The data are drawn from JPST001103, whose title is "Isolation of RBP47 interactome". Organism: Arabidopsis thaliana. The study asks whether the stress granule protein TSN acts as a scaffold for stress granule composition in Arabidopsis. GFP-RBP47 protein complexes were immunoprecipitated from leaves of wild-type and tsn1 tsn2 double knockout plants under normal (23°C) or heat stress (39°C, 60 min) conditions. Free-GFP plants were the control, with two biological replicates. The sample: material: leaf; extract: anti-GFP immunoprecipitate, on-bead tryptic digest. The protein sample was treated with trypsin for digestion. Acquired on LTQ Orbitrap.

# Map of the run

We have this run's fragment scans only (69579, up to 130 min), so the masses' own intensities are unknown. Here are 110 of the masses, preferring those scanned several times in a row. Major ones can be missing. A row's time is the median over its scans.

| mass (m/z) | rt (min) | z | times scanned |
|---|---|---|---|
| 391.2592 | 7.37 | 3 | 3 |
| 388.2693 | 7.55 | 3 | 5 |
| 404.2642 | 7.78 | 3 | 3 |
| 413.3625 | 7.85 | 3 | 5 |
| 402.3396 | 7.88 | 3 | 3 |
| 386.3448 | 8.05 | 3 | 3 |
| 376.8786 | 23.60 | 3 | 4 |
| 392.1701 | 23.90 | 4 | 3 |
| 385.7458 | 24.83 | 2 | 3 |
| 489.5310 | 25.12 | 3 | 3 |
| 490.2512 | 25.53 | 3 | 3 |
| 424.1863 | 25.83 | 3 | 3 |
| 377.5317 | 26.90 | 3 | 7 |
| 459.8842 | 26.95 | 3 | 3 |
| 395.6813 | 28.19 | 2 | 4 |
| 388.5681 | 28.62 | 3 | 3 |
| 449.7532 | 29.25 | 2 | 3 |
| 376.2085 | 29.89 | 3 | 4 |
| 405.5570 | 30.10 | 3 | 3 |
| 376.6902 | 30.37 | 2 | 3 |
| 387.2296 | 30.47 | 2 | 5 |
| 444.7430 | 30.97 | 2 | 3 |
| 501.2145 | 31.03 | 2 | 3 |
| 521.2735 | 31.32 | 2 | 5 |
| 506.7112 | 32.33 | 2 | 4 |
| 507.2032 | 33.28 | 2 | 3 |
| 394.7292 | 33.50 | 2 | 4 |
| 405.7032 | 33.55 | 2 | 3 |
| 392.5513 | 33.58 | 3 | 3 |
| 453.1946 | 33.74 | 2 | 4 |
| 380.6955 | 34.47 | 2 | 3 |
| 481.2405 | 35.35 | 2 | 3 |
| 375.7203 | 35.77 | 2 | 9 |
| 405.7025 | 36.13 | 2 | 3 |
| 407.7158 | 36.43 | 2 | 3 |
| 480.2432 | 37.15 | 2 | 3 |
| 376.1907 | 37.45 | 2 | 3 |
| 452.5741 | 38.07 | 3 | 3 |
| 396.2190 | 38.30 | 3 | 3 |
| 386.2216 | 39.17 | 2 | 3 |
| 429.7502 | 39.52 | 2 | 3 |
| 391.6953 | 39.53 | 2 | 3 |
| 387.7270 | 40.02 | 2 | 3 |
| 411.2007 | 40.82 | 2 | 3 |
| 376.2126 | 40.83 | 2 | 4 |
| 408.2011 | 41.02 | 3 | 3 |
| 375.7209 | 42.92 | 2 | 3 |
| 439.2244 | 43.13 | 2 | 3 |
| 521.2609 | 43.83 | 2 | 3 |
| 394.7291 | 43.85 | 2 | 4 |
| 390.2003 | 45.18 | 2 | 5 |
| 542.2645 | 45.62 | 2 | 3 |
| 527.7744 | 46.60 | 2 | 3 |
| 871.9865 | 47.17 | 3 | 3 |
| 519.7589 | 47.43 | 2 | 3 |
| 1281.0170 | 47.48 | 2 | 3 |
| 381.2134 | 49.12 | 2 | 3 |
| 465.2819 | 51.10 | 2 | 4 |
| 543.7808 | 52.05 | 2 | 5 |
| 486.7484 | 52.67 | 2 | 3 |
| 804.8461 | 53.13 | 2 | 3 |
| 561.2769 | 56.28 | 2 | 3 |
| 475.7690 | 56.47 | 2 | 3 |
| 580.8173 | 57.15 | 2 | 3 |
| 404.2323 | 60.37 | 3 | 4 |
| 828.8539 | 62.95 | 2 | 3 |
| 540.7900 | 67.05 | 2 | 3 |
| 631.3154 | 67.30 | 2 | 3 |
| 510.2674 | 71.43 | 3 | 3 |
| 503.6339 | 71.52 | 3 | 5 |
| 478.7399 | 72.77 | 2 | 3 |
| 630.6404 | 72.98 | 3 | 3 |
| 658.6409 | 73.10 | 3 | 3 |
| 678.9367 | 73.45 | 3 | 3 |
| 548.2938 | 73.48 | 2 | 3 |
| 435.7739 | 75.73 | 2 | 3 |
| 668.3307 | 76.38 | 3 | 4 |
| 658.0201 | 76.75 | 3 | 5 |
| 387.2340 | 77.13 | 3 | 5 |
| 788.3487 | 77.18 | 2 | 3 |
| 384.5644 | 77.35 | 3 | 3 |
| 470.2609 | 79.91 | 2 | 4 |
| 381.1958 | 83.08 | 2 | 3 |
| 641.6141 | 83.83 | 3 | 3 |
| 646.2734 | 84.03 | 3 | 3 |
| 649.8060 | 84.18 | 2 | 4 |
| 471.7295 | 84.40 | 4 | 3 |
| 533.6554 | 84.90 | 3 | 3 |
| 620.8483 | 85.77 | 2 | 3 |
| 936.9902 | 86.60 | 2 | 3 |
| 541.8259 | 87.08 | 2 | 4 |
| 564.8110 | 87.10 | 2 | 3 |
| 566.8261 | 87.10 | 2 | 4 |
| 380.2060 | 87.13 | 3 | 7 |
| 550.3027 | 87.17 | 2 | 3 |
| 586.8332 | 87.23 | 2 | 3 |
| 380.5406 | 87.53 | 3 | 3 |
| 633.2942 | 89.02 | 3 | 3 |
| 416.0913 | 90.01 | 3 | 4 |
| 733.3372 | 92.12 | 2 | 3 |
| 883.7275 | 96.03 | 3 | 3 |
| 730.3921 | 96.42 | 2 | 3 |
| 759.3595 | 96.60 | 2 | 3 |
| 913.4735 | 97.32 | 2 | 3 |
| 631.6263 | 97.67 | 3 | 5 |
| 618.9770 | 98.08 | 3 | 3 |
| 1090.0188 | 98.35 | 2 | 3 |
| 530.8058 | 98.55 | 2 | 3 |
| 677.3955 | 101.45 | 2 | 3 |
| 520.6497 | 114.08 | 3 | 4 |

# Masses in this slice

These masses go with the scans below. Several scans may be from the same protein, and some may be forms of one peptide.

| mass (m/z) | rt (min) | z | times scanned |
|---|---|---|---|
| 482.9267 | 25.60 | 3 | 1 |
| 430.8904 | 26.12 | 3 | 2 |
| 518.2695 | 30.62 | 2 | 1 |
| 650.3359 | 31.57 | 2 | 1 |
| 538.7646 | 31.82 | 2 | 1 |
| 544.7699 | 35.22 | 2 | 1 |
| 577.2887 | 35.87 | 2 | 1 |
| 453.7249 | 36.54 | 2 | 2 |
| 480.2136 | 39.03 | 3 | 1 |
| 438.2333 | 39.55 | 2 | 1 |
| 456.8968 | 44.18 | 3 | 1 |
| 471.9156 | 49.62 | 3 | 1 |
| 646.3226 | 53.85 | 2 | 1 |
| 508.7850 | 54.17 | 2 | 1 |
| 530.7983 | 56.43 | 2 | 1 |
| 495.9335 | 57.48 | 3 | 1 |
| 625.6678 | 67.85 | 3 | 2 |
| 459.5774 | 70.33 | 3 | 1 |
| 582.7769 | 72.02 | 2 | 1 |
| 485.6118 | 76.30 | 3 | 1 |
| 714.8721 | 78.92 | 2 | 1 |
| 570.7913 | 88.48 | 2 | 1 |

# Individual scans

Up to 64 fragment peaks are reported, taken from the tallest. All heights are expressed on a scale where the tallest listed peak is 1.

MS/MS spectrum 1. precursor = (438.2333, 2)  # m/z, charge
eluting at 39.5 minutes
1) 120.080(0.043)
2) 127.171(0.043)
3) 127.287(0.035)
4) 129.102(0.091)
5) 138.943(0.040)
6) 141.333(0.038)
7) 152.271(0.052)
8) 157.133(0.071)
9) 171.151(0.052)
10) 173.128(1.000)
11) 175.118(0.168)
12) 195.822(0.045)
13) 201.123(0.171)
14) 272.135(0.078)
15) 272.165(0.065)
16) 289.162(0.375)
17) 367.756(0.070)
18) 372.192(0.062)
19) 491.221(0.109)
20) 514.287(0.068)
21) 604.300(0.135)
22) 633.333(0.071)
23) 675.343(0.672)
Suggested sequence: SIALSDNR, 99%
From: COP1-interactive protein 1 (CIP1, F4JZY1)
Interpreted peaks: [(173.128, "a2"), (675.343, "y6"), (289.162, "y2"), (201.123, "b2"), (175.118, "y1"), (604.300, "y5"), (491.221, "y4"), (272.135, "y2-NH3")]

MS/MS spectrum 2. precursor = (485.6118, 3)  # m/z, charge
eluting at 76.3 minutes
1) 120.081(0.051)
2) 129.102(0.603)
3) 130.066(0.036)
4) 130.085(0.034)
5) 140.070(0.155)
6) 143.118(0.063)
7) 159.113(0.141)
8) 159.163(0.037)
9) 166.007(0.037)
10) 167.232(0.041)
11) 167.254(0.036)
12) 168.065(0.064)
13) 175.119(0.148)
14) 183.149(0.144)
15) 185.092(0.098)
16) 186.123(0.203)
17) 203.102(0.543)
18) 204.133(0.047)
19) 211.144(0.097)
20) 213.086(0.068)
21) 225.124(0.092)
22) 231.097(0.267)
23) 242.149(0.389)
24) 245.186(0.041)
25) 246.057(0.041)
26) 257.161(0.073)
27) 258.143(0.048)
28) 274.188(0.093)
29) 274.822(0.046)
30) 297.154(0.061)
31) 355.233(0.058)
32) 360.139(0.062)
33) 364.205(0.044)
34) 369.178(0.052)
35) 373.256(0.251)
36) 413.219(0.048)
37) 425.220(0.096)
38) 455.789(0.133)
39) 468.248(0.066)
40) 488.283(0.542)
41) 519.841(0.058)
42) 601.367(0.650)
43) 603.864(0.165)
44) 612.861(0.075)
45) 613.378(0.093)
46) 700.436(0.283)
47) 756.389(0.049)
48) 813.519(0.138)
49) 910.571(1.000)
Suggested sequence: TEEGKPLVLDVVR, 99%
From: Aspartate aminotransferase, cytoplasmic isozyme 1 (ASP2, P46645) (or a close relative)
Interpreted peaks: [(910.571, "y8"), (601.367, "y5"), (203.102, "a2"), (488.283, "y4"), (700.436, "y6"), (231.097, "b2"), (373.256, "y3"), (186.123, "internal GK"), (603.864, "y11-H2O++"), (175.119, "y1"), (183.149, "internal PL-CO"), (813.519, "y7"), (455.789, "y8++"), (211.144, "internal PL"), (274.188, "y2"), (257.161, "y2-NH3"), (213.086, "b2-H2O"), (360.139, "b3"), (519.841, "y9++")]

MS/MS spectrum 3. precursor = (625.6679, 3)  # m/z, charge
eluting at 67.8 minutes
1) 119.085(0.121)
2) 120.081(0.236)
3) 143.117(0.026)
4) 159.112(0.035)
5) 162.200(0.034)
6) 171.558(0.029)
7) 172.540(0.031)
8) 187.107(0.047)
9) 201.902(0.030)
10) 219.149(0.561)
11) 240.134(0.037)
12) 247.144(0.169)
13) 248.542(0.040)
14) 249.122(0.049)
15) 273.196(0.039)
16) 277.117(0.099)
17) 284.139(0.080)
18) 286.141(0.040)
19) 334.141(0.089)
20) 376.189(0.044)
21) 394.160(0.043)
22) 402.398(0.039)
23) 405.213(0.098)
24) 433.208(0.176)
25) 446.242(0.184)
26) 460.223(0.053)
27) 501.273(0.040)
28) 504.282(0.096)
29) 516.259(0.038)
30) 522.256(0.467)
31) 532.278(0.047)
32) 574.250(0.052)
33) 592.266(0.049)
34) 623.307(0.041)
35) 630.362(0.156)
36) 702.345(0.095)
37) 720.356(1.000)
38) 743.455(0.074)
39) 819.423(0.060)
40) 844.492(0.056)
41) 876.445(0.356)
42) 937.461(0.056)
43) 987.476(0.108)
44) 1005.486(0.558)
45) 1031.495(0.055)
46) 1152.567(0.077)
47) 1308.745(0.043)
Suggested sequence: KKEDPTSSSATLALPAMK, 90%
From: Probable transcription factor At1g61730 (At1g61730, Q9SYA9)
Interpreted peaks: [(446.242, "y4"), (630.362, "y6"), (743.455, "y7"), (844.492, "y8"), (1031.495, "b10"), (623.307, "b12++"), (501.273, "b4"), (516.259, "b10++")]
Likely interfering peptide: VFEGVPTPYDK, 2+, precursor 626.32. Ions: b2 247.144, b4 433.208, y4 522.256, b5 532.278, y6 720.356, y7 819.423, y8 876.445, y9 1005.486

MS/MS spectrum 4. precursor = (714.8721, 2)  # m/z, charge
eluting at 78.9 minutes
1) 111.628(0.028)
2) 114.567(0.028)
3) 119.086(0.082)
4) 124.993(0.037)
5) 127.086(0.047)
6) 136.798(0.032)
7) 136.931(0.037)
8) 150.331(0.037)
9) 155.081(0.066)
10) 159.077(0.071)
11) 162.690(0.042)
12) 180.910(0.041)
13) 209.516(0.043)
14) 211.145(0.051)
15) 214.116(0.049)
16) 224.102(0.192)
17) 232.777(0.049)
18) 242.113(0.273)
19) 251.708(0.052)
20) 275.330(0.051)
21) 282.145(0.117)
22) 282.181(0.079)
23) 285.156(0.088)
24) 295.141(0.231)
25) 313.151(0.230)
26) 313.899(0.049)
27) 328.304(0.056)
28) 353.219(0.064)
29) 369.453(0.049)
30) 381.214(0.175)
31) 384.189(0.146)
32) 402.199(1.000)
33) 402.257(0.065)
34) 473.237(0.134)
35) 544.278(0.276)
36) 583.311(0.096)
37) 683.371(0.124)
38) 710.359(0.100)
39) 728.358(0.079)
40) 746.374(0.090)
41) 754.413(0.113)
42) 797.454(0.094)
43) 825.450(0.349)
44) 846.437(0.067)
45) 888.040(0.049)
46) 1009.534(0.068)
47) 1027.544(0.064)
Suggested sequence: TTPPSVYPLAPGSAA, 90%
Interpreted peaks: [(402.199, "y5"), (544.278, "internal PPSVY"), (242.113, "internal PGS"), (313.151, "internal APGS"), (224.102, "internal PGS-H2O"), (381.214, "internal PPSV"), (384.189, "y5-H2O"), (473.237, "y6"), (683.371, "y8"), (282.145, "b3-H2O"), (583.311, "b6"), (746.374, "b7"), (728.358, "b7-H2O"), (282.181, "internal PLA"), (1009.534, "b10-H2O"), (846.437, "y9"), (1027.544, "b10")]

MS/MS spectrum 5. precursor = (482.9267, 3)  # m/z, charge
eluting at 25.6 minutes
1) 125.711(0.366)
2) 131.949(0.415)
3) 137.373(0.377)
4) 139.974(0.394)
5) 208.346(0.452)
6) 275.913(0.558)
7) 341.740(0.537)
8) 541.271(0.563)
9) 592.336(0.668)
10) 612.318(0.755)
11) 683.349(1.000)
Suggested sequence: RPASEAAATTSTKR, 90%
From: Probable transcription factor At1g61730 (At1g61730, Q9SYA9)
Interpreted peaks: [(683.349, "b7"), (612.318, "b6"), (592.336, "y5"), (541.271, "b5")]

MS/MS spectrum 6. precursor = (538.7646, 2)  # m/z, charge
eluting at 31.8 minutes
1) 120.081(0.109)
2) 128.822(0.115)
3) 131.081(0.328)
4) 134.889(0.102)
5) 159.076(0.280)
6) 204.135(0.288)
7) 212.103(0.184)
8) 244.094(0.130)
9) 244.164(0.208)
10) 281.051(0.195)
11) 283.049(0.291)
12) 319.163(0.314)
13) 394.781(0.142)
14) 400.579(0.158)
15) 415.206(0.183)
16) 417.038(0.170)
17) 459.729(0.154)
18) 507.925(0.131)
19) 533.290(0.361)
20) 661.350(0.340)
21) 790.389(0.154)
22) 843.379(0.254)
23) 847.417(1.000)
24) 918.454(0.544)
Suggested sequence: ASAGEQTLDGK, 99%
From: COP1-interacting protein 7 (CIP7, O80386)
Interpreted peaks: [(847.417, "y8"), (918.454, "y9"), (533.290, "y5"), (661.350, "y6"), (131.081, "a2"), (319.163, "y3"), (204.135, "y2"), (159.076, "b2"), (212.103, "b3-H2O"), (415.206, "y8-H2O++"), (790.389, "y7"), (459.729, "y9++")]

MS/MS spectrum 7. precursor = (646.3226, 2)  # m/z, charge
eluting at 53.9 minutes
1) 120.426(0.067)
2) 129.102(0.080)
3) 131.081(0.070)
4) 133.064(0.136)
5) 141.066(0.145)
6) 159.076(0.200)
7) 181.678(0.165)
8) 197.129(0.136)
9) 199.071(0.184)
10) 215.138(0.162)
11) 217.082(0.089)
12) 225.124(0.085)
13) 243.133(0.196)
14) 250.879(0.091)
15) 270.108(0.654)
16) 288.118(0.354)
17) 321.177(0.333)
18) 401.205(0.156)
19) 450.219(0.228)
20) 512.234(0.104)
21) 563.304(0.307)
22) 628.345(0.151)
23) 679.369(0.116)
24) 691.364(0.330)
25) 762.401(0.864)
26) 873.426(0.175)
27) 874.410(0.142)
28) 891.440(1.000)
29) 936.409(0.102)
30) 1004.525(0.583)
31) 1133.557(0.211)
Suggested sequence: ASELEAQLESSK, 99%
From: COP1-interactive protein 1 (CIP1, F4JZY1)
Interpreted peaks: [(891.440, "y8"), (762.401, "y7"), (270.108, "b3-H2O"), (1004.525, "y9"), (288.118, "b3"), (321.177, "y3"), (691.364, "y6"), (563.304, "y5"), (450.219, "y4"), (1133.557, "y10"), (159.076, "b2"), (243.133, "internal EL"), (199.071, "internal SE-H2O"), (873.426, "y8-H2O"), (215.138, "internal EL-CO"), (401.205, "b4"), (141.066, "b2-H2O"), (874.410, "y8-NH3"), (512.234, "b5-H2O"), (217.082, "internal SE"), (225.124, "internal EL-H2O"), (129.102, "y1-H2O"), (131.081, "a2")]

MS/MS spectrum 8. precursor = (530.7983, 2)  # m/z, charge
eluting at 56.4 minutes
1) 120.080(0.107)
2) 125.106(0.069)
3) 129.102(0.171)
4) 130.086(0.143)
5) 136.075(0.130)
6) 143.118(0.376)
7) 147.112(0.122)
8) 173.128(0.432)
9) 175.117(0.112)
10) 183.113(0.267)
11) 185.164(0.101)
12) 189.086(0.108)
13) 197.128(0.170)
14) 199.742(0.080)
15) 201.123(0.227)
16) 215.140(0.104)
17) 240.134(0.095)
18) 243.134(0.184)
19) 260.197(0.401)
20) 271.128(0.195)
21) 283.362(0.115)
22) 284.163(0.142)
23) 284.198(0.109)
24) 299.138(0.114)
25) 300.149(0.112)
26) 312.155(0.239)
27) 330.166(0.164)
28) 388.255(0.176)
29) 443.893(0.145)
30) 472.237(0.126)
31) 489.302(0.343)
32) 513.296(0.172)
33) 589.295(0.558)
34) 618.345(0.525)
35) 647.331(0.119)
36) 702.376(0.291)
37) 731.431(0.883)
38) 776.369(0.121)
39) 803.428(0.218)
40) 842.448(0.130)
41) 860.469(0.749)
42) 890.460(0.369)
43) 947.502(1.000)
Suggested sequence: LSELETQLK, 99%
From: COP1-interactive protein 1 (CIP1, F4JZY1)
Interpreted peaks: [(947.502, "y8"), (731.431, "y6"), (860.469, "y7"), (618.345, "y5"), (173.128, "a2"), (260.197, "y2"), (489.302, "y4"), (183.113, "b2-H2O"), (312.155, "b3-H2O"), (201.123, "b2"), (243.134, "internal EL"), (388.255, "y3"), (129.102, "y1-H2O"), (330.166, "b3"), (130.086, "y1-NH3"), (472.237, "internal LETQ"), (147.112, "y1"), (215.140, "internal EL-CO")]
Likely interfering peptide: GLSTIGEEVR, 2+, precursor 530.78. Ions: y1 175.117, y5 589.295, y6 702.376, y7 803.428, y8 890.460

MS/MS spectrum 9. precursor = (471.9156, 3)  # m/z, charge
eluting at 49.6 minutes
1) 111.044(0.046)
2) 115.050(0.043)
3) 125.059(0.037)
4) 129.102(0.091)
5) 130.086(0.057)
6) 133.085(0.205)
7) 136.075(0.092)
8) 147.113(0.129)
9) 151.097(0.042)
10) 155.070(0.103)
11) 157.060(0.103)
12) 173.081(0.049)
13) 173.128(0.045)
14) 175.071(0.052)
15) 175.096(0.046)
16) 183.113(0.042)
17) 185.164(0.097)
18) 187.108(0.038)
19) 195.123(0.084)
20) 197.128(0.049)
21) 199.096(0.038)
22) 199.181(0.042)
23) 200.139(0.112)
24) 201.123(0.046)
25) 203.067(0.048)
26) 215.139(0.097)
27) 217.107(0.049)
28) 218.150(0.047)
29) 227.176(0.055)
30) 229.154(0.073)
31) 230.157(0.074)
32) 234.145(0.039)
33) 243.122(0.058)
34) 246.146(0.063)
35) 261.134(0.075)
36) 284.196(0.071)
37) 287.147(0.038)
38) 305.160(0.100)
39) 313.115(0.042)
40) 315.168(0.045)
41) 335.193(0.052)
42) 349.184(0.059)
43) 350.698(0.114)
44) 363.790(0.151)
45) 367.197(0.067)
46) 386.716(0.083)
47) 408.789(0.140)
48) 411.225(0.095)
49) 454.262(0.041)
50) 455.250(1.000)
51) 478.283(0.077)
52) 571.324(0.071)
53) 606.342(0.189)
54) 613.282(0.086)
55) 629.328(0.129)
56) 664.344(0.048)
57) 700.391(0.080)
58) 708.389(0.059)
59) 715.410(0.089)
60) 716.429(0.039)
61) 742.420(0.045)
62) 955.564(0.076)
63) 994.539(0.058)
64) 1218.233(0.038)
Suggested sequence: SDAGQPLREELAK, 90%
From: Uncharacterized protein (C24_LOCUS7997, A0A5S9WZ03)
Interpreted peaks: [(606.342, "y11++"), (147.113, "y1"), (200.139, "y2-H2O"), (129.102, "y1-H2O"), (478.283, "y8++"), (955.564, "y8"), (130.086, "y1-NH3"), (175.071, "a2"), (203.067, "b2"), (218.150, "y2"), (201.123, "y2-NH3"), (313.115, "b4-H2O")]

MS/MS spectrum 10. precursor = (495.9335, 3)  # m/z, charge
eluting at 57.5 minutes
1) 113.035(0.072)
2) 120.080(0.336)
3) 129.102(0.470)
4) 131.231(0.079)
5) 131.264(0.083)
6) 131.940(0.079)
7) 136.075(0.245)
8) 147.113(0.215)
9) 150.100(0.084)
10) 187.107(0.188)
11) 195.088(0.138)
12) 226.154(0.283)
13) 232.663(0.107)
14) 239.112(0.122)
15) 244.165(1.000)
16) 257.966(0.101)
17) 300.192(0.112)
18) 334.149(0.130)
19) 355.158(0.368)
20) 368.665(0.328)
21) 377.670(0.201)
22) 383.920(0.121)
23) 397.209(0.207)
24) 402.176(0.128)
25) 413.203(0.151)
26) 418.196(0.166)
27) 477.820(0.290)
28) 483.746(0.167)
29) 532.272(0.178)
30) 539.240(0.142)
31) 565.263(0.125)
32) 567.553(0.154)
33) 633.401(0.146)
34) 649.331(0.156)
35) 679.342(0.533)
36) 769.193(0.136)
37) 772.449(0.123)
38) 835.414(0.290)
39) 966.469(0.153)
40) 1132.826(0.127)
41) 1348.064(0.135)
Suggested sequence: THYHQSVIYIPK, 99%
From: Aspartate aminotransferase, cytoplasmic isozyme 1 (ASP2, P46645)
Interpreted peaks: [(244.165, "y2"), (129.102, "y1-H2O"), (368.665, "b6-H2O++"), (226.154, "y2-H2O"), (136.075, "imm Y"), (147.113, "y1"), (377.670, "b6++"), (483.746, "b8++"), (418.196, "b7-H2O++"), (966.469, "b8"), (633.401, "y5"), (539.240, "b4"), (334.149, "b5++"), (402.176, "b3"), (239.112, "b2"), (300.192, "internal SVI")]

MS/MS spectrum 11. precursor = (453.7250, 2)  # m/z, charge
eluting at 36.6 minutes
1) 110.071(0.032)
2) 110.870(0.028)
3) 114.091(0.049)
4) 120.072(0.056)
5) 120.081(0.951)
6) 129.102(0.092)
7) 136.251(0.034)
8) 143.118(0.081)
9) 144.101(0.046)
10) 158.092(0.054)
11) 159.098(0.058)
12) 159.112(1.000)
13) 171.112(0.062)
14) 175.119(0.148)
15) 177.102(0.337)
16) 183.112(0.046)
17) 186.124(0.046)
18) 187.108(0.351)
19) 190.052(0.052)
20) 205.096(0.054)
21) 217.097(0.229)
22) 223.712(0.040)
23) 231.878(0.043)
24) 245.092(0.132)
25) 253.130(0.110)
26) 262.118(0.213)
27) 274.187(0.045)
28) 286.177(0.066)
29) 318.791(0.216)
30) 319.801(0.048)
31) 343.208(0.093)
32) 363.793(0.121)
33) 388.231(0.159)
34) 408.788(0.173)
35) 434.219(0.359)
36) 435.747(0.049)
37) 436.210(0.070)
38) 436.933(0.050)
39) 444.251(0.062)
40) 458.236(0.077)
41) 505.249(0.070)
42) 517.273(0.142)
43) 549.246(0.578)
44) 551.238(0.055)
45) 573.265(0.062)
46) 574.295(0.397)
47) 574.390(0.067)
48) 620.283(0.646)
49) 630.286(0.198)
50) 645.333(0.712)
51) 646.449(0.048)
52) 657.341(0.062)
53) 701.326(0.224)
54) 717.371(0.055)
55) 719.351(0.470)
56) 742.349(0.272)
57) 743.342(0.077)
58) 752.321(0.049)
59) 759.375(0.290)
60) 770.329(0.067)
Suggested sequence: FNAGENVR, 99%
From: COP1-interacting protein 7 (CIP7, O80386)
Interpreted peaks: [(120.081, "imm F"), (645.333, "y6"), (574.295, "y5"), (759.375, "y7"), (742.349, "y7-NH3"), (262.118, "b2"), (388.231, "y3"), (175.119, "y1"), (517.273, "y4"), (245.092, "b2-NH3"), (158.092, "y1-NH3"), (274.187, "y2")]

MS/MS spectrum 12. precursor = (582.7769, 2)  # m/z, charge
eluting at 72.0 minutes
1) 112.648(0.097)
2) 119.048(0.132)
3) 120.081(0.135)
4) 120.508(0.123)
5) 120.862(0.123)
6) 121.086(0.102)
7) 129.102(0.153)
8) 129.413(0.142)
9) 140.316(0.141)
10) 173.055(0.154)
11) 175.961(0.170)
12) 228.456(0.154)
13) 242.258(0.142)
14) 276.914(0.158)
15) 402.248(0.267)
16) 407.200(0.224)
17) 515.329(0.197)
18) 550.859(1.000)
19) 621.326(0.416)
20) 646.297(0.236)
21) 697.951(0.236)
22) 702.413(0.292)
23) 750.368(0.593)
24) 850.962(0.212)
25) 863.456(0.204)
Suggested sequence: GDEIETLMEK, 99%
From: COP1-interactive protein 1 (CIP1, F4JZY1)
Interpreted peaks: [(750.368, "y6"), (621.326, "y5"), (863.456, "y7"), (173.055, "b2"), (129.102, "y1-H2O")]

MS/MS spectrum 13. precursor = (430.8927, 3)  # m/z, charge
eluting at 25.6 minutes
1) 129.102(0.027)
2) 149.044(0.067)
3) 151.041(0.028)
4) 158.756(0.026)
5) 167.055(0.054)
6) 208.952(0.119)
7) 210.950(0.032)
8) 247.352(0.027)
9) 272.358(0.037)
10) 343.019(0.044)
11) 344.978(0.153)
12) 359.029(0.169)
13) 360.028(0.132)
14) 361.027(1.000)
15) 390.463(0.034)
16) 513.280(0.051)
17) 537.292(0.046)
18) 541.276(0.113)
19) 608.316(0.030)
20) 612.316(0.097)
Suggested sequence: RPASEAAATTSTK, 90%
From: Probable transcription factor At1g61730 (At1g61730, Q9SYA9)
Interpreted peaks: [(541.276, "b5"), (612.316, "b6"), (513.280, "a5"), (537.292, "y5"), (608.316, "y6"), (129.102, "y1-H2O")]

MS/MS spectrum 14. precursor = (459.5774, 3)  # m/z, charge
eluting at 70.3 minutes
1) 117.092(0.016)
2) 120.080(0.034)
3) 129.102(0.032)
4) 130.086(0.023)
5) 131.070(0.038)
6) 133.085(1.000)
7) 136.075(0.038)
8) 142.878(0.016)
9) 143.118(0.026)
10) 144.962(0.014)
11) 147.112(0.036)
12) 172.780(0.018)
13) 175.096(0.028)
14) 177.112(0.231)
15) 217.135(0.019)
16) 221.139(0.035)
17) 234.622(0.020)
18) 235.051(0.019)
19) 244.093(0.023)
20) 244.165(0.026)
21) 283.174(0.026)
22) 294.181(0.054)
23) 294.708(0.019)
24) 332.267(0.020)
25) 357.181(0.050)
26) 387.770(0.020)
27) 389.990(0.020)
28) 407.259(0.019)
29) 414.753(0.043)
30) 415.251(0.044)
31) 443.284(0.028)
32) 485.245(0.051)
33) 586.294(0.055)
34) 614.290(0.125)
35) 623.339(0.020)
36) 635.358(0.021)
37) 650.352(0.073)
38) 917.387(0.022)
Suggested sequence: AREQELNELFK, 99%
From: Zinc finger CCCH domain-containing protein 21 (At2g20280, Q9SK74)
Interpreted peaks: [(614.290, "b5"), (650.352, "y5"), (586.294, "a5"), (294.181, "y2"), (485.245, "b4"), (147.112, "y1"), (120.080, "imm F"), (129.102, "y1-H2O"), (130.086, "y1-NH3"), (407.259, "y3")]

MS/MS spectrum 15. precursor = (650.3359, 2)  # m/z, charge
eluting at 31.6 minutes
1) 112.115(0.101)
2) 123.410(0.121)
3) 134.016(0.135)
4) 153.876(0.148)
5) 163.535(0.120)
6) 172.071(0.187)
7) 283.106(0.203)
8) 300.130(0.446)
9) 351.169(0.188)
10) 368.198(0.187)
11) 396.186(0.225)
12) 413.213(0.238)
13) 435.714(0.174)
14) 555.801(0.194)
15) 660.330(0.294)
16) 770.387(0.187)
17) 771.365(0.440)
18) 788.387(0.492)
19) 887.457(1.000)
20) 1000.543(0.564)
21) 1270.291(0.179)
Suggested sequence: GNQIVQQQQEK, 99%
From: Trihelix transcription factor ASIL1 (ASIL1, Q9SYG2)
Interpreted peaks: [(887.457, "y7"), (1000.543, "y8"), (788.387, "y6"), (300.130, "b3"), (771.365, "y6-NH3"), (660.330, "y5"), (413.213, "b4"), (396.186, "b4-NH3"), (283.106, "b3-NH3"), (555.801, "y9-H2O++"), (172.071, "b2"), (435.714, "y7-NH3++")]

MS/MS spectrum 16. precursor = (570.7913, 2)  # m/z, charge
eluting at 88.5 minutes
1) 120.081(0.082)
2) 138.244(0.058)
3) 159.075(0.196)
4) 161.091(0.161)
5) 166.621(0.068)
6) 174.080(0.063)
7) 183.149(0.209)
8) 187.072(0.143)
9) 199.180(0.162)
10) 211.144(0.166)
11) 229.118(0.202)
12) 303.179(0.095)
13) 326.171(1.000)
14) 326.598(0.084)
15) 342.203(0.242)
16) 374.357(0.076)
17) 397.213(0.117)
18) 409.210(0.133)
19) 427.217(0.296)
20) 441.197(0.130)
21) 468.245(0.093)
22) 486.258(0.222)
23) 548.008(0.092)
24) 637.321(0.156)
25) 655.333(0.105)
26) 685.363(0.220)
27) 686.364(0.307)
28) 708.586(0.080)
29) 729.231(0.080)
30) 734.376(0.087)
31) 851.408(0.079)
Suggested sequence: DLEKSQHQR, 45% / none of these, 55%
From: AUGMIN subunit 3 (AUG3, Q0WQE7), if the peptide is right
Interpreted peaks: [(486.258, "b4"), (229.118, "b2"), (637.321, "y5-H2O"), (655.333, "y5"), (303.179, "y2"), (468.245, "b4-H2O")]

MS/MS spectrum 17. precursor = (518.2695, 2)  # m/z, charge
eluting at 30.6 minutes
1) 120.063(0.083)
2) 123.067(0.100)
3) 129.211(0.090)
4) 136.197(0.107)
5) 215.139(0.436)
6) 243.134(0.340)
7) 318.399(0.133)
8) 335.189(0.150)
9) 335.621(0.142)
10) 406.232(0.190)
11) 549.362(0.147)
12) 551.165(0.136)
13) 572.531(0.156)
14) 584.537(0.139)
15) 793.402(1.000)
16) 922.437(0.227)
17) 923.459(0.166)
Suggested sequence: LESSNVASTK, 90%
From: Uncharacterized protein (C24_LOCUS7997, A0A5S9WZ03)
Interpreted peaks: [(793.402, "y8"), (215.139, "a2"), (243.134, "b2"), (922.437, "y9"), (406.232, "y4"), (335.189, "y3")]

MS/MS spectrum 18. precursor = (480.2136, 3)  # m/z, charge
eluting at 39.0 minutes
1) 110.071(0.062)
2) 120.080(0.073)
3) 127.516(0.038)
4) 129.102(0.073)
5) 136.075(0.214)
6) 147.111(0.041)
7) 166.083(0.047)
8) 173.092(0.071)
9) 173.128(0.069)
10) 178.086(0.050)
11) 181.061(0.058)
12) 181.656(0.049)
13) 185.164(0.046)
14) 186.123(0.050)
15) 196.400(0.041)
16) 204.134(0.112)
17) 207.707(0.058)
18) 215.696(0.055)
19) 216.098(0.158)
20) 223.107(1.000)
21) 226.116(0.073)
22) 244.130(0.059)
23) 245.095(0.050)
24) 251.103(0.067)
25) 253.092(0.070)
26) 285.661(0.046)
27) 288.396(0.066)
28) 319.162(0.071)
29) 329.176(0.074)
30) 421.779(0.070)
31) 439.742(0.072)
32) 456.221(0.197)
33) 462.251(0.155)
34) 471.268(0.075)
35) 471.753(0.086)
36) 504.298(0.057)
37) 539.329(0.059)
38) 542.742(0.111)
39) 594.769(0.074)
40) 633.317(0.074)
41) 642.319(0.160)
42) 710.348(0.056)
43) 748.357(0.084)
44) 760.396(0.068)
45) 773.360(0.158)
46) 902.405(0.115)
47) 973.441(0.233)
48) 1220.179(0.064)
Suggested sequence: SYSQAEMSVHDGK, 99%
From: COP1-interacting protein 7 (CIP7, O80386)
Interpreted peaks: [(223.107, "a2"), (973.441, "y9"), (136.075, "imm Y"), (456.221, "y4"), (642.319, "y6"), (773.360, "y7"), (216.098, "internal SQ"), (902.405, "y8"), (204.134, "y2"), (542.742, "y10-NH3++"), (594.769, "y11++"), (129.102, "y1-H2O"), (319.162, "y3"), (253.092, "internal HD"), (251.103, "b2"), (110.071, "imm H"), (186.123, "y2-H2O"), (147.111, "y1")]

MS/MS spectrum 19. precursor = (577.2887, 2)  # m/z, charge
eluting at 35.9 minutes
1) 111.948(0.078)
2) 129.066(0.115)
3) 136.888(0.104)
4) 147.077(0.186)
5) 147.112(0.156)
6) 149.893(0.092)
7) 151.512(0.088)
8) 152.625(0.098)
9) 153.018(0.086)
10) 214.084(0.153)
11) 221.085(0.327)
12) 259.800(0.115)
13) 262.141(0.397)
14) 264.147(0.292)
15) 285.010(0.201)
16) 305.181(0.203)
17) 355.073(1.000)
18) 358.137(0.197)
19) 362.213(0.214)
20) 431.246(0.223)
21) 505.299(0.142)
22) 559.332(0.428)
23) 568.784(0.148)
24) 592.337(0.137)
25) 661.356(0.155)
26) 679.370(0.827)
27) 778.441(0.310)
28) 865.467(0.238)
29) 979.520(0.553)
Suggested sequence: SSGGSVSSSLASK, 99%
From: COP1-interacting protein 7 (CIP7, O80386)
Interpreted peaks: [(679.370, "y7"), (979.520, "y11"), (778.441, "y8"), (865.467, "y9"), (305.181, "y3"), (358.137, "b5-H2O"), (147.077, "a2"), (147.112, "y1"), (661.356, "y7-H2O"), (214.084, "b3-H2O"), (568.784, "prec-NH3++"), (505.299, "y5"), (592.337, "y6")]

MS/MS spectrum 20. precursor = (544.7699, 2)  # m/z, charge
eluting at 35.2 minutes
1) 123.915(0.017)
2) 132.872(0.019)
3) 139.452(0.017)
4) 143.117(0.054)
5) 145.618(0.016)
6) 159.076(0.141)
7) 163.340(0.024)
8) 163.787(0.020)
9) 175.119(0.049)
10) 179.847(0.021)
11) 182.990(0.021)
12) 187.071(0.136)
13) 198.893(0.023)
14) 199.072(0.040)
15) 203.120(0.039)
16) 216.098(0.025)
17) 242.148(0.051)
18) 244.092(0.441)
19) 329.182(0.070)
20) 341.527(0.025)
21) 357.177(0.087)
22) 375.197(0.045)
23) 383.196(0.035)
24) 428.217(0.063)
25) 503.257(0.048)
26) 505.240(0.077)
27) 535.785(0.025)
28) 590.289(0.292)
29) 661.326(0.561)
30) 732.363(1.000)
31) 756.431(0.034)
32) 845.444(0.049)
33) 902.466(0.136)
Suggested sequence: DAGLAASQAER, 99%
From: Zinc finger CCCH domain-containing protein 21 (At2g20280, Q9SK74)
Interpreted peaks: [(732.363, "y7"), (661.326, "y6"), (244.092, "b3"), (590.289, "y5"), (159.076, "a2"), (187.071, "b2"), (902.466, "y9"), (357.177, "b4"), (329.182, "a4"), (428.217, "b5"), (242.148, "internal AGL"), (845.444, "y8"), (175.119, "y1"), (503.257, "y4"), (375.197, "y3"), (216.098, "a3")]

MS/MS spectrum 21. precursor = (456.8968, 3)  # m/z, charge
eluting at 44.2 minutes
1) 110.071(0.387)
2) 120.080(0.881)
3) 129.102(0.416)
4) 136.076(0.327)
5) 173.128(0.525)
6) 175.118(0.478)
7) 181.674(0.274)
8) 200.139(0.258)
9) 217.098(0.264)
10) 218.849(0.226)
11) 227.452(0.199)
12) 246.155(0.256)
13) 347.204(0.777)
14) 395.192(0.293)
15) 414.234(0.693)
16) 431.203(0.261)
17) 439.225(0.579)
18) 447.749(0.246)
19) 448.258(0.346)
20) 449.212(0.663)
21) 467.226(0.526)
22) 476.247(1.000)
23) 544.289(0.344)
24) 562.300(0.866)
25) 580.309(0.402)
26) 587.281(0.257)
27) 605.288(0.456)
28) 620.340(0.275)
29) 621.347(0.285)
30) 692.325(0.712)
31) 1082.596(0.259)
Suggested sequence: ELHSLPSEETAR, 99%
From: COP1-interacting protein 7 (CIP7, O80386)
Interpreted peaks: [(476.247, "y4"), (562.300, "b5-H2O"), (347.204, "y3"), (692.325, "y6"), (449.212, "b4-H2O"), (467.226, "b4"), (175.118, "y1"), (605.288, "y5"), (580.309, "b5"), (110.071, "imm H"), (395.192, "y7++"), (587.281, "y5-H2O"), (246.155, "y2")]

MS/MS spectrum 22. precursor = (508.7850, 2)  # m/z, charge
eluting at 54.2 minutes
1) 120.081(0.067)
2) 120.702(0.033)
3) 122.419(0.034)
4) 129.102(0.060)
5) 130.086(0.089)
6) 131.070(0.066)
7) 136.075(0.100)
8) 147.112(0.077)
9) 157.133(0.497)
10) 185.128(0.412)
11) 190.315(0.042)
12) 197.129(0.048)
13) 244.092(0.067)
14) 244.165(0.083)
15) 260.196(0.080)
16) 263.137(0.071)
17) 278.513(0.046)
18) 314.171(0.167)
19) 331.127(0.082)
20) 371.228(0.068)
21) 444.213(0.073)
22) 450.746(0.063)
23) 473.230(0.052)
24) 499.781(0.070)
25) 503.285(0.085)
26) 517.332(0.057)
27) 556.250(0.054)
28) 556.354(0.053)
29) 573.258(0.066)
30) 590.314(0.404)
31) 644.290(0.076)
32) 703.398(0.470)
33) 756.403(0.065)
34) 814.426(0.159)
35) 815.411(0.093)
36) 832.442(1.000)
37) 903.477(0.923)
Suggested sequence: IAELSNEIK, 99%
From: COP1-interactive protein 1 (CIP1, F4JZY1)
Interpreted peaks: [(832.442, "y7"), (903.477, "y8"), (157.133, "a2"), (703.398, "y6"), (185.128, "b2"), (590.314, "y5"), (314.171, "b3"), (814.426, "y7-H2O"), (815.411, "y7-NH3"), (130.086, "y1-NH3"), (503.285, "y4"), (331.127, "internal SNE"), (260.196, "y2"), (147.112, "y1"), (499.781, "prec-H2O++"), (371.228, "y3-H2O"), (244.092, "internal NE"), (129.102, "y1-H2O")]

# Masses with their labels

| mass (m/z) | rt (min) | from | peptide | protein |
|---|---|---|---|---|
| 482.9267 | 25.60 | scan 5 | RPASEAAATTSTKR | At1g61730 |
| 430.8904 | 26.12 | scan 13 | RPASEAAATTSTK | At1g61730 |
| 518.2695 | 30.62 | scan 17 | LESSNVASTK | Uncharacterized protein (A0A5S9WZ03) |
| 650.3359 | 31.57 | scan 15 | GNQIVQQQQEK | ASIL1 |
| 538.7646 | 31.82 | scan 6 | ASAGEQTLDGK | CIP7 |
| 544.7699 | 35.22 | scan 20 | DAGLAASQAER | At2g20280 |
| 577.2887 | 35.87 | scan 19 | SSGGSVSSSLASK | CIP7 |
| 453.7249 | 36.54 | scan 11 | FNAGENVR | CIP7 |
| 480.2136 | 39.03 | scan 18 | SYSQAEMSVHDGK | CIP7 |
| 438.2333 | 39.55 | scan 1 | SIALSDNR | CIP1 |
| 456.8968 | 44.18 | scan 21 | ELHSLPSEETAR | CIP7 |
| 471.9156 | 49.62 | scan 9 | SDAGQPLREELAK | Uncharacterized protein (A0A5S9WZ03) |
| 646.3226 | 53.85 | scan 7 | ASELEAQLESSK | CIP1 |
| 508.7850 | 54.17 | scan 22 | IAELSNEIK | CIP1 |
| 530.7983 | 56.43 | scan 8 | LSELETQLK | CIP1 |
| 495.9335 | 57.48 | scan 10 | THYHQSVIYIPK | ASP2 |
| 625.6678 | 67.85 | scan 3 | KKEDPTSSSATLALPAMK | At1g61730 |
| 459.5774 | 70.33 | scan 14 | AREQELNELFK | At2g20280 |
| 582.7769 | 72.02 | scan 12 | GDEIETLMEK | CIP1 |
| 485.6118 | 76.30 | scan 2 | TEEGKPLVLDVVR | ASP2 (or a close relative) |
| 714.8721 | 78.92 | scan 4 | TTPPSVYPLAPGSAA | - |
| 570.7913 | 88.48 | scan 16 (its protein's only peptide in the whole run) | DLEKSQHQR (only a guess) | AUG3, if the peptide is right (rests on one peptide) |

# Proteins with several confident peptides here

- Scans 1, 7, 8, 12 and 22: 5 peptides of COP1-interactive protein 1 (CIP1, F4JZY1). These scans cover residues 192-199, 437-448, 560-568, 768-776 and 1383-1392 of its 1586 residues.
- Scans 2 and 10: 2 peptides of Aspartate aminotransferase, cytoplasmic isozyme 1 (ASP2, P46645). These scans cover residues 41-53 and 120-131 of its 405 residues. 1 of the peptides could also come from a close relative.
- Scans 3, 5 and 13: 3 peptides of Probable transcription factor At1g61730 (At1g61730, Q9SYA9). These scans cover residues 106-123 and 128-141 of its 376 residues.
- Scans 6, 11, 18, 19 and 21: 5 peptides of COP1-interacting protein 7 (CIP7, O80386). These scans cover residues 526-533, 556-568, 706-716, 784-796 and 924-935 of its 1058 residues.
- Scans 9 and 17: 2 peptides of Uncharacterized protein (C24_LOCUS7997, A0A5S9WZ03). These scans cover residues 1551-1563 and 1606-1615 of its 3858 residues.
- Scans 14 and 20: 2 peptides of Zinc finger CCCH domain-containing protein 21 (At2g20280, Q9SK74). These scans cover residues 65-75 and 254-264 of its 371 residues.